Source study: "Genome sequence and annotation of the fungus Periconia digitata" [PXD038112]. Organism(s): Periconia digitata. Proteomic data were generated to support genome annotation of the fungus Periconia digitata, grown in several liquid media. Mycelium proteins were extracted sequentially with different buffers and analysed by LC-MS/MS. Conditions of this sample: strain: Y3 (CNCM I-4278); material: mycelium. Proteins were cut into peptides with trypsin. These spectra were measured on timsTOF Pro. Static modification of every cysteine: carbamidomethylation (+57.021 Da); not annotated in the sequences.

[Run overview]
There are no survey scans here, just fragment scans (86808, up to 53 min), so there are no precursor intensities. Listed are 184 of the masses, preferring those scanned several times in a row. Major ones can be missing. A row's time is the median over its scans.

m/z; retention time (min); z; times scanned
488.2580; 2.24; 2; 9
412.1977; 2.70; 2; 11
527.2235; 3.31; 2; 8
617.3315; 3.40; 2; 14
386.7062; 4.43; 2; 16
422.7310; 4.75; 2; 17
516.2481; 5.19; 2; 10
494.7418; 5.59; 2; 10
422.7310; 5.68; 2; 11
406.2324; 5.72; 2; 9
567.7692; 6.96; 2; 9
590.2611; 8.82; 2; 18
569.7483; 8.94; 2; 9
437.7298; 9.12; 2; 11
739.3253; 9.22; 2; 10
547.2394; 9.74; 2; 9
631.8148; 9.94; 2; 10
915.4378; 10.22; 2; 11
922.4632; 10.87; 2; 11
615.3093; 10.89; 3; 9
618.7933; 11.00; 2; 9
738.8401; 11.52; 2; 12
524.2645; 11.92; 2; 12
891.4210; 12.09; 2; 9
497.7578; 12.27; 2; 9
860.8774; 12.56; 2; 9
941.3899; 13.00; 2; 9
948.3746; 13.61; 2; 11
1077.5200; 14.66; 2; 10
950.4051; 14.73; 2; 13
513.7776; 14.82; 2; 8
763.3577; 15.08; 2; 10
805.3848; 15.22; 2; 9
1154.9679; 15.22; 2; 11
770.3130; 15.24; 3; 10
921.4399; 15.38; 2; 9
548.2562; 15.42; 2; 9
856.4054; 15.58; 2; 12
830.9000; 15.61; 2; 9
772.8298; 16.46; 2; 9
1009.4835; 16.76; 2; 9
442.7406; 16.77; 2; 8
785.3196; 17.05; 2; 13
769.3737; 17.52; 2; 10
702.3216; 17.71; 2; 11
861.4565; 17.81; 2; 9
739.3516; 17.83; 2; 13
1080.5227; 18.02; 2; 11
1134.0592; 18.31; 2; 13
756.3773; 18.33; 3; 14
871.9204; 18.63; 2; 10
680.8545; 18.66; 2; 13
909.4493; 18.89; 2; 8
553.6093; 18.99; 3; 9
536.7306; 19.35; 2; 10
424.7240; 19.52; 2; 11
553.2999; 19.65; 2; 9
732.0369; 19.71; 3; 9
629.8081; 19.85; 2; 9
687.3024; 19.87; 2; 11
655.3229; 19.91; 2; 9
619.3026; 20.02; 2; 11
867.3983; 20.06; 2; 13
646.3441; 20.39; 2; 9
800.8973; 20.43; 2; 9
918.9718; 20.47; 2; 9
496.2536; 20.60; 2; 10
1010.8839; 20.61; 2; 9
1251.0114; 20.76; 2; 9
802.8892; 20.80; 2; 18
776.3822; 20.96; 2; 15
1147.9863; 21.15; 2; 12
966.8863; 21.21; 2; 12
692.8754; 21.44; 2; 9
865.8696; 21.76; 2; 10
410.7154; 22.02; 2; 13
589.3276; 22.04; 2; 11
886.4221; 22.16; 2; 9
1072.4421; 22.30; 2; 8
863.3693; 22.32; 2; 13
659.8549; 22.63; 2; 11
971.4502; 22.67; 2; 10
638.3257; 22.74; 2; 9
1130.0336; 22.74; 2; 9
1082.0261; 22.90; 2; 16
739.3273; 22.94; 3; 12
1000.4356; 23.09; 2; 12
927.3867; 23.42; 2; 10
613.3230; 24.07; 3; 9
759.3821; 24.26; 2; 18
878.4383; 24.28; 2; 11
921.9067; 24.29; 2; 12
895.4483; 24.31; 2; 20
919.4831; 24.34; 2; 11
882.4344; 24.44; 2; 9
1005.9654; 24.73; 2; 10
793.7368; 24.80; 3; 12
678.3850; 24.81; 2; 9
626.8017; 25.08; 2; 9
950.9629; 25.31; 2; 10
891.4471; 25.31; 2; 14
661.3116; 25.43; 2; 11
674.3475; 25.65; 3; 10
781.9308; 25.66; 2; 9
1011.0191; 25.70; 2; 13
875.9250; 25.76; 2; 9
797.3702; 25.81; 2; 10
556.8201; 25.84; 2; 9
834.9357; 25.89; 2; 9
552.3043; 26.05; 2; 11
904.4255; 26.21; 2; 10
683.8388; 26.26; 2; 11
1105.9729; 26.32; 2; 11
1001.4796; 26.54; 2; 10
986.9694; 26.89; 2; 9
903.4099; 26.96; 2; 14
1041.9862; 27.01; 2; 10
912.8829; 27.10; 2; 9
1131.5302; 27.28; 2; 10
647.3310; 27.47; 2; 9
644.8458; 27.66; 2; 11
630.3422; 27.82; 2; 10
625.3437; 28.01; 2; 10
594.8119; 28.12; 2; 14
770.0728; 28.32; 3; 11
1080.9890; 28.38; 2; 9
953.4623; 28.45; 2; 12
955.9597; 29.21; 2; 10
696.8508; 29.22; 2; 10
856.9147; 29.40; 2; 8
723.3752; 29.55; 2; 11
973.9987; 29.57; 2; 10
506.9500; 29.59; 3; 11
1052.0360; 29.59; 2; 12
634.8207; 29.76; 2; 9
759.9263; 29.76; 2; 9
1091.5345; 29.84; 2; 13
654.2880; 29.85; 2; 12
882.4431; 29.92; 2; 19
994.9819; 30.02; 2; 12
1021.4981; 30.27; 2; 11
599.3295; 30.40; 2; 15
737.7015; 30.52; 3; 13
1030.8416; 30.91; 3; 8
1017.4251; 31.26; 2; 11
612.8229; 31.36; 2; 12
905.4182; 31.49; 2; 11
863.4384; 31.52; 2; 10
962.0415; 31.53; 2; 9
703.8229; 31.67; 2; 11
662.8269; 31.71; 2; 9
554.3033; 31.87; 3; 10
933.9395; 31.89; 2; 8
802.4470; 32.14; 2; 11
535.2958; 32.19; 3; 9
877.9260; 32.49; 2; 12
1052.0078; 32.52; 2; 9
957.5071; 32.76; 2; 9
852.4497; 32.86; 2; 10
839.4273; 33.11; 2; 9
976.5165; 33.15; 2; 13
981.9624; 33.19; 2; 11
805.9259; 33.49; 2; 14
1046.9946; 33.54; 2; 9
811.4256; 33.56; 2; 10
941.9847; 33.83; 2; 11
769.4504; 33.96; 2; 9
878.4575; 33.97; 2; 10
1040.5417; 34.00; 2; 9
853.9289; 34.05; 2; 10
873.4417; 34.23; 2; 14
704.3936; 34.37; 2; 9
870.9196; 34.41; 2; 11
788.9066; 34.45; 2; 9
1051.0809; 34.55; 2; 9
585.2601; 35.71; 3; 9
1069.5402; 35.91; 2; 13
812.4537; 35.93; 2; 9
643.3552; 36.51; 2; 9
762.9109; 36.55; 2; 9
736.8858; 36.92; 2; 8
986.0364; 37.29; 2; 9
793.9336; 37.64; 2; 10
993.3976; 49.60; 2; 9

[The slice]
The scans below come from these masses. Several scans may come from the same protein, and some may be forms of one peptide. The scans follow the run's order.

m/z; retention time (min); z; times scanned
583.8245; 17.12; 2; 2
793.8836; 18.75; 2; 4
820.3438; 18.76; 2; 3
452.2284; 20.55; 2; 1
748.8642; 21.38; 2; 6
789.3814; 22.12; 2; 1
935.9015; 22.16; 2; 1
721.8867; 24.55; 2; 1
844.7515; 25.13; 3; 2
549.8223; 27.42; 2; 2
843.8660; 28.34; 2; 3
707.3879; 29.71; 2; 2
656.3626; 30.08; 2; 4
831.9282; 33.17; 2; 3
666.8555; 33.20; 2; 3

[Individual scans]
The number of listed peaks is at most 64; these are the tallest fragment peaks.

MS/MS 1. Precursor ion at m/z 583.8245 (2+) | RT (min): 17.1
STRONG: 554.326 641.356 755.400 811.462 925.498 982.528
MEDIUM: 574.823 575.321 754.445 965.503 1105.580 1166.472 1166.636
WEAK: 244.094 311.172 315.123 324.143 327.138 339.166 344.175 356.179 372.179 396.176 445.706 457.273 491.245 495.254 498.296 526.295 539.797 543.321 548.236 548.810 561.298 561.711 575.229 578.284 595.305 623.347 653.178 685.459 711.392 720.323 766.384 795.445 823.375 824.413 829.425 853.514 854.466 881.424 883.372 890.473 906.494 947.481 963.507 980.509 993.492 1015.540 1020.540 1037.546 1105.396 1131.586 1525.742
Candidate peptides:
#1 ALGNGISPNPVK (prob. 0.99)
Protein: Peptide transporter PTR2-A (PDIGIT_LOCUS1257, A0A9W4U4Y9)
Ion assignments: [(311.17, "internal NPV"), (339.17, "b4-17"), (457.27, "y4"), (526.30, "b6"), (539.80, "y11-17(2+)"), (554.33, "y5"), (574.82, "precursor-18(2+)"), (623.35, "y6-18"), (641.36, "y6"), (754.45, "y7"), (811.46, "y8"), (824.41, "b9"), (925.50, "y9"), (965.50, "y10-17"), (982.53, "y10"), (1020.54, "b11")]

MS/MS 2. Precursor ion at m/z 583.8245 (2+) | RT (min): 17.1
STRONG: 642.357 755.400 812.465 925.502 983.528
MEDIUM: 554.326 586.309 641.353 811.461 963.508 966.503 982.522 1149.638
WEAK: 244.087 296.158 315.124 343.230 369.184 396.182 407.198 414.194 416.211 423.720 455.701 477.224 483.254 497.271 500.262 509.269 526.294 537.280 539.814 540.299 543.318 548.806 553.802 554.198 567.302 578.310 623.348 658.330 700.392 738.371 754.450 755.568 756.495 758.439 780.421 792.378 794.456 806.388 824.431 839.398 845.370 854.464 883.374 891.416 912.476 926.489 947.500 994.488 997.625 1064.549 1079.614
Same precursor as scan 1 and at about the same time. The peaks in common include that scan's b6, y5, y6, y8, y9 and y10.
Candidate peptides:
#1 ALGNGISPNPVK (prob. 0.99)
Protein: Peptide transporter PTR2-A (PDIGIT_LOCUS1257, A0A9W4U4Y9)
Ion assignments: [(343.23, "y3"), (396.18, "b5-17"), (483.25, "y10-17(2+)"), (509.27, "b6-17"), (526.29, "b6"), (554.33, "y5"), (623.35, "y6-18"), (641.35, "y6"), (811.46, "y8"), (925.50, "y9"), (982.52, "y10")]

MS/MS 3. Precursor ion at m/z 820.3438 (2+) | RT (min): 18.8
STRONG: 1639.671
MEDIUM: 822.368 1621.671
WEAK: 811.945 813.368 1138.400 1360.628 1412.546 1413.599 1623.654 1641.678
Candidate peptides:
#1 VQALEEANNDLENK, carrying an iron(III) ion in place of three protons (+52.911 Da) at an undetermined site (prob. 0.40)
Protein: Keratin, type I cytoskeletal 9 (KRT9, P35527, Homo sapiens) (or a close relative), a common contaminant, if the peptide is right
Ion assignments: [(1412.55, "y12"), (1639.67, "precursor")]

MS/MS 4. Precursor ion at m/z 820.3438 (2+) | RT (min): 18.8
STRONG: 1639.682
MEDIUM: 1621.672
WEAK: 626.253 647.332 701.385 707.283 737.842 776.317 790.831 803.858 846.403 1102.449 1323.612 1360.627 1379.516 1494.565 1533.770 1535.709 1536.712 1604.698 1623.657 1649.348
Candidate peptides:
#1 VQALEEANNDLENK + an iron(III) ion in place of three protons (+52.911 Da) (site open) (prob. 0.40)
Protein: Keratin, type I cytoskeletal 9 (KRT9, P35527, Homo sapiens) (or a close relative), a common contaminant, if the peptide is right
Ion assignments: [(846.40, "y7"), (1379.52, "b12"), (1639.68, "precursor")]

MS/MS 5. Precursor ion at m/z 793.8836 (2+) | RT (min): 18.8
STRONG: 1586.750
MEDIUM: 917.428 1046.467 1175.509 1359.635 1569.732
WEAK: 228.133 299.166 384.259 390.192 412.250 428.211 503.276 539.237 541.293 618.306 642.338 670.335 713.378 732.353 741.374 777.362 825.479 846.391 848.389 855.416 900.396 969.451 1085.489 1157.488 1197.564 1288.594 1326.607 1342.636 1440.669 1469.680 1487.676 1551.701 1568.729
Candidate peptides:
#1 VQALEEANNDLENK (prob. 0.99)
Protein: Keratin, type I cytoskeletal 9 (KRT9, P35527, Homo sapiens) (or a close relative), a common contaminant
Ion assignments: [(228.13, "b2"), (299.17, "b3"), (384.26, "a4"), (390.19, "y3"), (412.25, "b4"), (503.28, "y4"), (541.29, "b5"), (618.31, "y5"), (642.34, "a6"), (670.34, "b6"), (713.38, "a7"), (732.35, "y6"), (741.37, "b7"), (846.39, "y7"), (855.42, "b8"), (900.40, "y8-17"), (917.43, "y8"), (969.45, "b9"), (1046.47, "y9"), (1157.49, "y10-18"), (1175.51, "y10"), (1197.56, "b11"), (1288.59, "y11"), (1326.61, "b12"), (1359.64, "y12"), (1440.67, "b13"), (1469.68, "y13-18"), (1487.68, "y13"), (1586.75, "precursor")]

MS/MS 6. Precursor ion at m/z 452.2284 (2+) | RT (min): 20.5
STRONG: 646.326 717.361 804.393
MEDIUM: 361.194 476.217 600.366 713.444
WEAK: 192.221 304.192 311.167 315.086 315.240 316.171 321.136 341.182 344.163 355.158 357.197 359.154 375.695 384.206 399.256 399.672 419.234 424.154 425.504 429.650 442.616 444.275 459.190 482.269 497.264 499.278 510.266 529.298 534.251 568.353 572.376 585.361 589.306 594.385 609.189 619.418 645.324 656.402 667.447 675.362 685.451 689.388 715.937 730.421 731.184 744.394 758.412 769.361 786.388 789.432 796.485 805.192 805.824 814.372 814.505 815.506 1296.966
Candidate peptides:
#1 VSAGIDWR (prob. 0.90)
Protein: Peptide transporter PTR2-A (PDIGIT_LOCUS1257, A0A9W4U4Y9)
Ion assignments: [(344.16, "y2-17"), (361.19, "y2"), (459.19, "y3-17"), (476.22, "y3"), (589.31, "y4"), (646.33, "y5"), (717.36, "y6"), (786.39, "y7-18"), (804.39, "y7")]

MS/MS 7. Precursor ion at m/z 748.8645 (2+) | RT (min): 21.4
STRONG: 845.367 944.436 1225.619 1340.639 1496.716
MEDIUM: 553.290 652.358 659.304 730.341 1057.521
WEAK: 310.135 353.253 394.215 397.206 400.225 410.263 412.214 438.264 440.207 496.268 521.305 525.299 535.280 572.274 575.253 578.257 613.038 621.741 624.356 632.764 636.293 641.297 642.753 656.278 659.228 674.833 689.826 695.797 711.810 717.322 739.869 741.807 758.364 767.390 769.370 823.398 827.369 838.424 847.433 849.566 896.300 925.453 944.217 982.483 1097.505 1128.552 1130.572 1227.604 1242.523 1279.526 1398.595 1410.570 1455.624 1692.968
Candidate peptides:
#1 GVDPALVDASGDPQR (prob. 0.99)
Protein: Peptide transporter PTR2-A (PDIGIT_LOCUS1257, A0A9W4U4Y9)
Ion assignments: [(397.21, "internal DPAL"), (400.23, "y3"), (412.21, "a5"), (440.21, "b5"), (525.30, "a6"), (535.28, "b6-18"), (553.29, "b6"), (572.27, "y5"), (641.30, "y6-18"), (652.36, "b7"), (659.30, "y6"), (730.34, "y7"), (739.87, "precursor-18(2+)"), (767.39, "b8"), (827.37, "y8-18"), (838.42, "b9"), (845.37, "y8"), (925.45, "b10"), (944.44, "y9"), (982.48, "b11"), (1057.52, "y10"), (1097.51, "b12"), (1128.55, "y11"), (1225.62, "y12"), (1340.64, "y13"), (1496.72, "precursor")]

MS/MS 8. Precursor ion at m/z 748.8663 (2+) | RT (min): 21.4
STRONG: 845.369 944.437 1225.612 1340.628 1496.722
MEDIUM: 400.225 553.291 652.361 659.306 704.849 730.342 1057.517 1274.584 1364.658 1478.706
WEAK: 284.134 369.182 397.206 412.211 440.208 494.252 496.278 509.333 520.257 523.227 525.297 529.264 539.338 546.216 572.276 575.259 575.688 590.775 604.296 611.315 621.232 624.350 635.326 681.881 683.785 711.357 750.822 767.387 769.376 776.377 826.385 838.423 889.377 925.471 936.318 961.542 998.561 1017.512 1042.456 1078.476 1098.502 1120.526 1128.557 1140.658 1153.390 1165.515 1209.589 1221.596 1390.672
Same precursor as scan 7 and at about the same time. Shared peaks include that scan's y6, y7, y8, y9, y10, y11, y12 and y13.
Candidate peptides:
#1 GVDPALVDASGDPQR (prob. 0.99)
Protein: Peptide transporter PTR2-A (PDIGIT_LOCUS1257, A0A9W4U4Y9)
Ion assignments: [(397.21, "internal DPAL"), (400.23, "y3"), (440.21, "b5"), (520.26, "y10-18(2+)"), (525.30, "a6"), (529.26, "y10(2+)"), (553.29, "b6"), (572.28, "y5"), (604.30, "y12-18(2+)"), (652.36, "b7"), (659.31, "y6"), (711.36, "y14-18(2+)"), (730.34, "y7"), (767.39, "b8"), (838.42, "b9"), (845.37, "y8"), (944.44, "y9"), (1057.52, "y10"), (1128.56, "y11"), (1225.61, "y12"), (1340.63, "y13"), (1496.72, "precursor")]

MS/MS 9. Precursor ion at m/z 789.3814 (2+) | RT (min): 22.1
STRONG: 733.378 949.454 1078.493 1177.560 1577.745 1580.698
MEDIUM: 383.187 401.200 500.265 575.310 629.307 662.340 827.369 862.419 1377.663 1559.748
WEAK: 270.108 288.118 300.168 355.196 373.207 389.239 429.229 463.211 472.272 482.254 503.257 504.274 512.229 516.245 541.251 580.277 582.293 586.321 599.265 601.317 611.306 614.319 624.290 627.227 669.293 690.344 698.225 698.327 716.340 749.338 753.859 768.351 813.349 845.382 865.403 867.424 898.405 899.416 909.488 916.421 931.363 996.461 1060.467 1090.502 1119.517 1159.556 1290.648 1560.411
Candidate peptides:
#1 AESIVESEASADTIR (prob. 0.99)
Protein: Ribose-phosphate pyrophosphokinase 1 (PDIGIT_LOCUS371, A0A9W4XP28)
Ion assignments: [(270.11, "b3-18"), (288.12, "b3"), (373.21, "a4"), (383.19, "b4-18"), (401.20, "b4"), (429.23, "internal ESIV"), (472.27, "a5"), (482.25, "b5-18"), (500.27, "b5"), (504.27, "y4"), (575.31, "y5"), (580.28, "y11-18(2+)"), (601.32, "a6"), (629.31, "b6"), (662.34, "y6"), (698.33, "b7-18"), (716.34, "b7"), (733.38, "y7"), (753.86, "y14(2+)"), (827.37, "b8-18"), (845.38, "b8"), (862.42, "y8"), (898.41, "b9-18"), (916.42, "b9"), (949.45, "y9"), (1078.49, "y10"), (1159.56, "y11-18"), (1177.56, "y11"), (1290.65, "y12"), (1377.66, "y13"), (1577.75, "precursor")]

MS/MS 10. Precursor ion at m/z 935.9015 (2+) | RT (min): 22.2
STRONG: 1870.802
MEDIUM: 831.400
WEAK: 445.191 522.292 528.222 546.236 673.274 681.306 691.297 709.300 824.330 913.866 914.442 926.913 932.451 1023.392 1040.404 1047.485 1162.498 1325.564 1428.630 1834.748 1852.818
Candidate peptides:
#1 LSDETYDDTPTDEELK (prob. 0.90)
Protein: Peptide transporter PTR2-A (PDIGIT_LOCUS1257, A0A9W4U4Y9)
Ion assignments: [(445.19, "b4"), (528.22, "b5-18"), (546.24, "b5"), (681.31, "a6"), (691.30, "b6-18"), (709.30, "b6"), (824.33, "b7"), (831.40, "y7"), (914.44, "y8-18"), (926.91, "precursor-18(2+)"), (932.45, "y8"), (1040.40, "b9"), (1047.49, "y9"), (1162.50, "y10"), (1325.56, "y11"), (1870.80, "precursor")]

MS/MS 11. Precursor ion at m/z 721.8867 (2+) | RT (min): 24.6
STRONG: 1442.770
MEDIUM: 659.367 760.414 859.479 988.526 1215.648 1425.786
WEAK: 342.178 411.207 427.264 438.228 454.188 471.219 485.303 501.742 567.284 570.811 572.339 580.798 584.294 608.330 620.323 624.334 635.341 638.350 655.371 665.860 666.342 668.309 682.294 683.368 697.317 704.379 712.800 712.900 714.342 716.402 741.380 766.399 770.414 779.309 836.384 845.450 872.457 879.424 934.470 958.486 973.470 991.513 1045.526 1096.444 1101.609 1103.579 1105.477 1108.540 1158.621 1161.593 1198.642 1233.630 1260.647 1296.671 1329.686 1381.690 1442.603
Candidate peptides:
#1 LNGGLEVTSSPLQK (prob. 0.99)
Protein: Ribose-phosphate pyrophosphokinase 1 (PDIGIT_LOCUS371, A0A9W4XP28)
Ion assignments: [(342.18, "b4"), (438.23, "b5-17"), (485.30, "y4"), (567.28, "b6-17"), (570.81, "y11-18(2+)"), (572.34, "y5"), (584.29, "b6"), (608.33, "y12(2+)"), (655.37, "a7"), (659.37, "y6"), (666.34, "b7-17"), (683.37, "b7"), (712.90, "precursor-18(2+)"), (760.41, "y7"), (766.40, "b8-18"), (859.48, "y8"), (958.49, "b10"), (988.53, "y9"), (1101.61, "y10"), (1158.62, "y11"), (1198.64, "y12-17"), (1215.65, "y12"), (1296.67, "b13"), (1329.69, "y13"), (1442.77, "precursor")]

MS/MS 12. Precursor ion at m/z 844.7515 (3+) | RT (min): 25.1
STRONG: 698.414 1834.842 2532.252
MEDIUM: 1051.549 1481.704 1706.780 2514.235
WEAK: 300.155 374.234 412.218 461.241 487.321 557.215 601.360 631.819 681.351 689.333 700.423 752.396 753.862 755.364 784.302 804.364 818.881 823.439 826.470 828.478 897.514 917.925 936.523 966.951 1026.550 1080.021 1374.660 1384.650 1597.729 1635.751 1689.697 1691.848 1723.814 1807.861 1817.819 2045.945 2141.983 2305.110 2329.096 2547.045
Candidate peptides:
#1 ARPTPTGAALDPNDEEAQPGGLGLGK (prob. 0.99)
Protein: Peptide transporter PTR2-A (PDIGIT_LOCUS1257, A0A9W4U4Y9)
Ion assignments: [(300.16, "internal TPT"), (374.23, "y4"), (412.22, "b9(2+)"), (487.32, "y5"), (601.36, "y7"), (631.82, "b13(2+)"), (681.35, "b7"), (689.33, "b14(2+)"), (698.41, "y8"), (752.40, "b8"), (753.86, "b15(2+)"), (823.44, "b9"), (826.47, "y9"), (897.51, "y10"), (917.93, "b18(2+)"), (936.52, "b10"), (1026.55, "y11"), (1051.55, "b11"), (1080.02, "b22(2+)"), (1384.65, "y14"), (1481.70, "y15"), (1635.75, "b16"), (1691.85, "y17-18"), (1706.78, "b17"), (1817.82, "b18-17"), (1834.84, "b18"), (2045.95, "b21"), (2141.98, "b22-17"), (2305.11, "y24"), (2329.10, "b24"), (2532.25, "precursor")]

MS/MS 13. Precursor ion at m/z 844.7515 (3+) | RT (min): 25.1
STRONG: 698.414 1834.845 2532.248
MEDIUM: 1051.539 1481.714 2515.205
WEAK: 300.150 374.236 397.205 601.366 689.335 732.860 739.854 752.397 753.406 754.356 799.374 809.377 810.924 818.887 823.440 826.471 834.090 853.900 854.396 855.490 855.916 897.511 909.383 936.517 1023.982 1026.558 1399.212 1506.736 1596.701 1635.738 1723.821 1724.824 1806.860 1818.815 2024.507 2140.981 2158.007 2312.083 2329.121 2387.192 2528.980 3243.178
The same precursor as scan 12 and at about the same time. Shared peaks include that scan's b24, y4, y7, y8, y9, y10, y11 and y15.
Candidate peptides:
#1 ARPTPTGAALDPNDEEAQPGGLGLGK (prob. 0.90)
Protein: Peptide transporter PTR2-A (PDIGIT_LOCUS1257, A0A9W4U4Y9)
Ion assignments: [(374.24, "y4"), (397.21, "internal PTPT"), (601.37, "y7"), (689.34, "b14(2+)"), (698.41, "y8"), (752.40, "b8"), (809.38, "b16-18(2+)"), (823.44, "b9"), (826.47, "y9"), (853.90, "b17(2+)"), (897.51, "y10"), (936.52, "b10"), (1026.56, "y11"), (1051.54, "b11"), (1481.71, "y15"), (1635.74, "b16"), (1834.85, "b18"), (2140.98, "b22-18"), (2312.08, "b24-17"), (2329.12, "b24"), (2532.25, "precursor")]

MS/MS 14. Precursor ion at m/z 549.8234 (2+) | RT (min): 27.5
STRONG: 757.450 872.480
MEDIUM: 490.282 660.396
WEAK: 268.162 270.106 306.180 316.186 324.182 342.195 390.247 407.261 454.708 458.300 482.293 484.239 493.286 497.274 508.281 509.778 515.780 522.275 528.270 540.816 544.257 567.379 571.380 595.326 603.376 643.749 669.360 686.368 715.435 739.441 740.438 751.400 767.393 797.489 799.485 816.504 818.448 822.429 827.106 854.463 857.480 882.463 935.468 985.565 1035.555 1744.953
Candidate peptides:
#1 IIDPGITITR (prob. 0.99)
Protein: Peptide transporter PTR2-A (PDIGIT_LOCUS1257, A0A9W4U4Y9)
Ion assignments: [(268.16, "internal PGI"), (270.11, "internal DPG"), (316.19, "internal TIT"), (342.20, "b3"), (482.29, "internal PGITI"), (493.29, "y9(2+)"), (540.82, "precursor-18(2+)"), (603.38, "y5"), (660.40, "y6"), (739.44, "y7-18"), (740.44, "y7-17"), (757.45, "y7"), (854.46, "y8-18"), (872.48, "y8"), (985.57, "y9")]

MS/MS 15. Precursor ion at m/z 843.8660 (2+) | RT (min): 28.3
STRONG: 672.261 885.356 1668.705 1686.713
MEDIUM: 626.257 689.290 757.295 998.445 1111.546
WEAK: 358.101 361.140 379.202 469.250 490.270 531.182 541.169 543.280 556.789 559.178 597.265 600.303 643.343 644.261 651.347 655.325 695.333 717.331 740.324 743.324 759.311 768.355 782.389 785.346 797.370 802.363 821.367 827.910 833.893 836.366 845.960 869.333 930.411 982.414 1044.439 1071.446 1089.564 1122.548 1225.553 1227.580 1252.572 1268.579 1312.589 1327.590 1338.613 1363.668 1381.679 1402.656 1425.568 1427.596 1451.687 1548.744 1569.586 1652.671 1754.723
Candidate peptides:
#1 QMDSNLIQMCSTMK (prob. 0.99)
Protein: Peptide transporter PTR2-A (PDIGIT_LOCUS1257, A0A9W4U4Y9)
Ion assignments: [(358.10, "b3-17"), (379.20, "y3"), (559.18, "b5-17"), (626.26, "y5"), (672.26, "b6-17"), (689.29, "b6"), (757.30, "y6"), (785.35, "b7-17"), (802.36, "b7"), (885.36, "y7"), (930.41, "b8"), (998.45, "y8"), (1044.44, "b9-17"), (1111.55, "y9"), (1225.55, "y10"), (1312.59, "y11"), (1427.60, "y12"), (1686.71, "precursor")]

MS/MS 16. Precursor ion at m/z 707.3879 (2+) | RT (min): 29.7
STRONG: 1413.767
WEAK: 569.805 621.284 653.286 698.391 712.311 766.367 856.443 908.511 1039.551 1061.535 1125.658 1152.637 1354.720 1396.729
Candidate peptides:
#1 RPVLLVDDMIDK (prob. 0.90)
Protein: Ribose-phosphate pyrophosphokinase 1 (PDIGIT_LOCUS371, A0A9W4XP28)
Ion assignments: [(621.28, "y5"), (908.51, "b8"), (1039.55, "b9"), (1061.54, "y9"), (1152.64, "b10"), (1413.77, "precursor")]

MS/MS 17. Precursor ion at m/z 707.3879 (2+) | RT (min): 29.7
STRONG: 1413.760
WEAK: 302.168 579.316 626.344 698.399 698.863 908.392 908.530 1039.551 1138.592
Candidate peptides:
#1 RPVLLVDDMIDK (prob. 0.60)
Protein: Ribose-phosphate pyrophosphokinase 1 (PDIGIT_LOCUS371, A0A9W4XP28), if the peptide is right
Ion assignments: [(698.40, "precursor-18(2+)"), (908.53, "b8"), (1039.55, "b9")]

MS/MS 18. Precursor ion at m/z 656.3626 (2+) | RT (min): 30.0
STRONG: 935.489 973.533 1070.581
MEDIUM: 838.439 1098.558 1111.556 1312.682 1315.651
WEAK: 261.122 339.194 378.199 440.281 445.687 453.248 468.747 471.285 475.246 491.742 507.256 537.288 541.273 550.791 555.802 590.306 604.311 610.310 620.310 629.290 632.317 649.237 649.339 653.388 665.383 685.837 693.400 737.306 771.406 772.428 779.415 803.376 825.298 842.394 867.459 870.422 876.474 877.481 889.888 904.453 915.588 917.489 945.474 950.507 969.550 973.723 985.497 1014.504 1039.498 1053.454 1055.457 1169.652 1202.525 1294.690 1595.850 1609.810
Candidate peptides:
#1 AAVPPPFLVSEGK (prob. 0.65)
Protein: Peptide transporter PTR2-A (PDIGIT_LOCUS1257, A0A9W4U4Y9), if the peptide is right
Ion assignments: [(339.19, "b4"), (779.42, "y7"), (876.47, "y8"), (973.53, "y9"), (1070.58, "y10"), (1169.65, "y11")]

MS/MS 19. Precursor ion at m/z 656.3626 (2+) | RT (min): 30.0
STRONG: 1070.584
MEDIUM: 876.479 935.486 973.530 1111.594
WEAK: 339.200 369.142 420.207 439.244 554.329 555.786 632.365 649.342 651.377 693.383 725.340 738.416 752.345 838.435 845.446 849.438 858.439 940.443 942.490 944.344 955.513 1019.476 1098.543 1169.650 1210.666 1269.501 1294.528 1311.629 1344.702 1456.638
Candidate peptides:
#1 AAVPPPFLVSEGK (prob. 0.99)
Protein: Peptide transporter PTR2-A (PDIGIT_LOCUS1257, A0A9W4U4Y9)
Ion assignments: [(339.20, "b4"), (420.21, "y4"), (554.33, "internal PPFLV"), (632.37, "y6"), (876.48, "y8"), (955.51, "y9-18"), (973.53, "y9"), (1070.58, "y10"), (1169.65, "y11")]

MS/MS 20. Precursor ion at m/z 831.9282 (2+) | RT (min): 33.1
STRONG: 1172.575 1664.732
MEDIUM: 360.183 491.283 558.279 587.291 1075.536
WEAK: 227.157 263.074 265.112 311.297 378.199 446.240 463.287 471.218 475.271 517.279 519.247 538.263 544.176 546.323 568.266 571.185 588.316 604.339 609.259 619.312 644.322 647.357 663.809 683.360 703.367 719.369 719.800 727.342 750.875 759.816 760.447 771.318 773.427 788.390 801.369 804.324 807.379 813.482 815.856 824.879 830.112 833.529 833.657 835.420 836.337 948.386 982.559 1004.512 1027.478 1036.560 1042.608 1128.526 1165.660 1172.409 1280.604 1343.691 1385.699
Candidate peptides:
#1 YTLLPPSGSVMAPAMK (prob. 0.90)
Protein: Peptide transporter PTR2-A (PDIGIT_LOCUS1257, A0A9W4U4Y9)
Ion assignments: [(265.11, "b2"), (378.20, "b3"), (446.24, "y4"), (463.29, "a4"), (491.28, "b4"), (517.28, "y5"), (538.26, "y11(2+)"), (1172.58, "y12"), (1385.70, "b14")]

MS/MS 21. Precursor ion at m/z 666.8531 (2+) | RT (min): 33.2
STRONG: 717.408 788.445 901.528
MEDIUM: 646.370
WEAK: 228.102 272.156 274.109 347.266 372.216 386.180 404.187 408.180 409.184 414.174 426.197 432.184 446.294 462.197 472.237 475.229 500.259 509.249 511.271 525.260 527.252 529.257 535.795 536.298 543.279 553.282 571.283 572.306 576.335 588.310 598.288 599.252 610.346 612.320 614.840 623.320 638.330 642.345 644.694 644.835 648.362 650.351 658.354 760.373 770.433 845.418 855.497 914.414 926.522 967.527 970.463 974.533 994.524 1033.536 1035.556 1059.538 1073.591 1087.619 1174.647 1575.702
Candidate peptides:
#1 SASWIAAAETVVK (prob. 0.99)
Protein: Ribose-phosphate pyrophosphokinase 1 (PDIGIT_LOCUS371, A0A9W4XP28)
Ion assignments: [(404.19, "a4"), (414.17, "b4-18"), (432.18, "b4"), (446.29, "y4"), (527.25, "b5-18"), (535.80, "y10-17(2+)"), (598.29, "b6-18"), (646.37, "y6"), (717.41, "y7"), (770.43, "y8-18"), (788.45, "y8"), (901.53, "y9"), (970.46, "b10-18"), (1174.65, "y11")]

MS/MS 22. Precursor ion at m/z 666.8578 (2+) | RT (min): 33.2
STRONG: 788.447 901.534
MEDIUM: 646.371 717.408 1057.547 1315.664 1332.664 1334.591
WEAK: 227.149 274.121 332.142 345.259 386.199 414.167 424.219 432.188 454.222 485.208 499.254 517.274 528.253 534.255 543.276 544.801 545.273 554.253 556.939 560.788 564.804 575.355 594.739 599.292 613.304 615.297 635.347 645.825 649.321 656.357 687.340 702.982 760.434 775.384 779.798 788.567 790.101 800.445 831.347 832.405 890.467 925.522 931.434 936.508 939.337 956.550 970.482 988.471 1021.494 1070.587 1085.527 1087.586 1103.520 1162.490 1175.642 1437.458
The same precursor as scan 21 and at about the same time. The peaks in common include scan 21's b4, y6, y7, y8 and y9.
Candidate peptides:
#1 SASWIAAAETVVK (prob. 0.90)
Protein: Ribose-phosphate pyrophosphokinase 1 (PDIGIT_LOCUS371, A0A9W4XP28)
Ion assignments: [(432.19, "b4"), (517.27, "a5"), (545.27, "b5"), (646.37, "y6"), (687.34, "b7"), (717.41, "y7"), (788.45, "y8"), (901.53, "y9"), (970.48, "b10-18"), (988.47, "b10"), (1070.59, "y10-17")]

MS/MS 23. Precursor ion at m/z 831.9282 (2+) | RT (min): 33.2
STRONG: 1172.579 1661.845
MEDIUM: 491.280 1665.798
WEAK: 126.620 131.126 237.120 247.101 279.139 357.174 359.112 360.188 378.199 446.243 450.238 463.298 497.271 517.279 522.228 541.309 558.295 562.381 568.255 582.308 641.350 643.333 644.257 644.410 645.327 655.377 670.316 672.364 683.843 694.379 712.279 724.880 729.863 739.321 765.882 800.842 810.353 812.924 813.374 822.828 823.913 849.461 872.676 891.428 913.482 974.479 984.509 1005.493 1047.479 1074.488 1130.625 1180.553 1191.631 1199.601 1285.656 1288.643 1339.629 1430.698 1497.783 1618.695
The same precursor as scan 20 and at about the same time. Shared peaks include scan 20's b3, b4, y4, y5 and y12.
Candidate peptides:
#1 YTLLPPSGSVMAPAMK (prob. 0.90)
Protein: Peptide transporter PTR2-A (PDIGIT_LOCUS1257, A0A9W4U4Y9)
Ion assignments: [(237.12, "a2"), (360.19, "b3-18"), (378.20, "b3"), (446.24, "y4"), (491.28, "b4"), (517.28, "y5"), (643.33, "y13(2+)"), (891.43, "y9"), (1172.58, "y12"), (1199.60, "b12-18"), (1285.66, "y13")]

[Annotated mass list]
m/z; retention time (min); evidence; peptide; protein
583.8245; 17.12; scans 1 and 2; ALGNGISPNPVK; Peptide transporter PTR2-A (A0A9W4U4Y9)
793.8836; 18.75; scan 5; VQALEEANNDLENK; KRT9 of Homo sapiens (or a close relative), a contaminant
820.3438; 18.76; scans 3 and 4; VQALEEANNDLENK with an iron(III) ion in place of three protons (+52.911 Da) (unlocalised) (only a guess); KRT9 of Homo sapiens (or a close relative), a contaminant, if the peptide is right
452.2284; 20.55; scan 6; VSAGIDWR; Peptide transporter PTR2-A (A0A9W4U4Y9)
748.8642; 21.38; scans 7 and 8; GVDPALVDASGDPQR; Peptide transporter PTR2-A (A0A9W4U4Y9)
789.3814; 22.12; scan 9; AESIVESEASADTIR; Ribose-phosphate pyrophosphokinase 1 (A0A9W4XP28)
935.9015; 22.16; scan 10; LSDETYDDTPTDEELK; Peptide transporter PTR2-A (A0A9W4U4Y9)
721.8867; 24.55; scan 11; LNGGLEVTSSPLQK; Ribose-phosphate pyrophosphokinase 1 (A0A9W4XP28)
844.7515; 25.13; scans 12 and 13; ARPTPTGAALDPNDEEAQPGGLGLGK; Peptide transporter PTR2-A (A0A9W4U4Y9)
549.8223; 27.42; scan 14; IIDPGITITR; Peptide transporter PTR2-A (A0A9W4U4Y9)
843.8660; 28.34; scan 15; QMDSNLIQMCSTMK; Peptide transporter PTR2-A (A0A9W4U4Y9)
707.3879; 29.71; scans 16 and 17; RPVLLVDDMIDK; Ribose-phosphate pyrophosphokinase 1 (A0A9W4XP28)
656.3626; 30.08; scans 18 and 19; AAVPPPFLVSEGK; Peptide transporter PTR2-A (A0A9W4U4Y9)
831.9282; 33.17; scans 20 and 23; YTLLPPSGSVMAPAMK; Peptide transporter PTR2-A (A0A9W4U4Y9)
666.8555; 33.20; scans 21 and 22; SASWIAAAETVVK; Ribose-phosphate pyrophosphokinase 1 (A0A9W4XP28)

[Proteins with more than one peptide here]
- Scans 1, 2, 6, 7, 8, 10, 12, 13, 14, 15, 19, 20 and 23: 9 peptides of Peptide transporter PTR2-A (PDIGIT_LOCUS1257, A0A9W4U4Y9). These scans cover residues 10-24, 31-43, 51-66, 71-78, 107-132, 242-251, 305-320, 325-336 and 395-408 of its 639 residues. Scan 18 may belong here too.
- Scans 9, 11, 16, 21 and 22: 4 peptides of Ribose-phosphate pyrophosphokinase 1 (PDIGIT_LOCUS371, A0A9W4XP28). These scans cover residues 317-330, 334-348 and 480-504 of its 587 residues. Scan 17 may belong here too.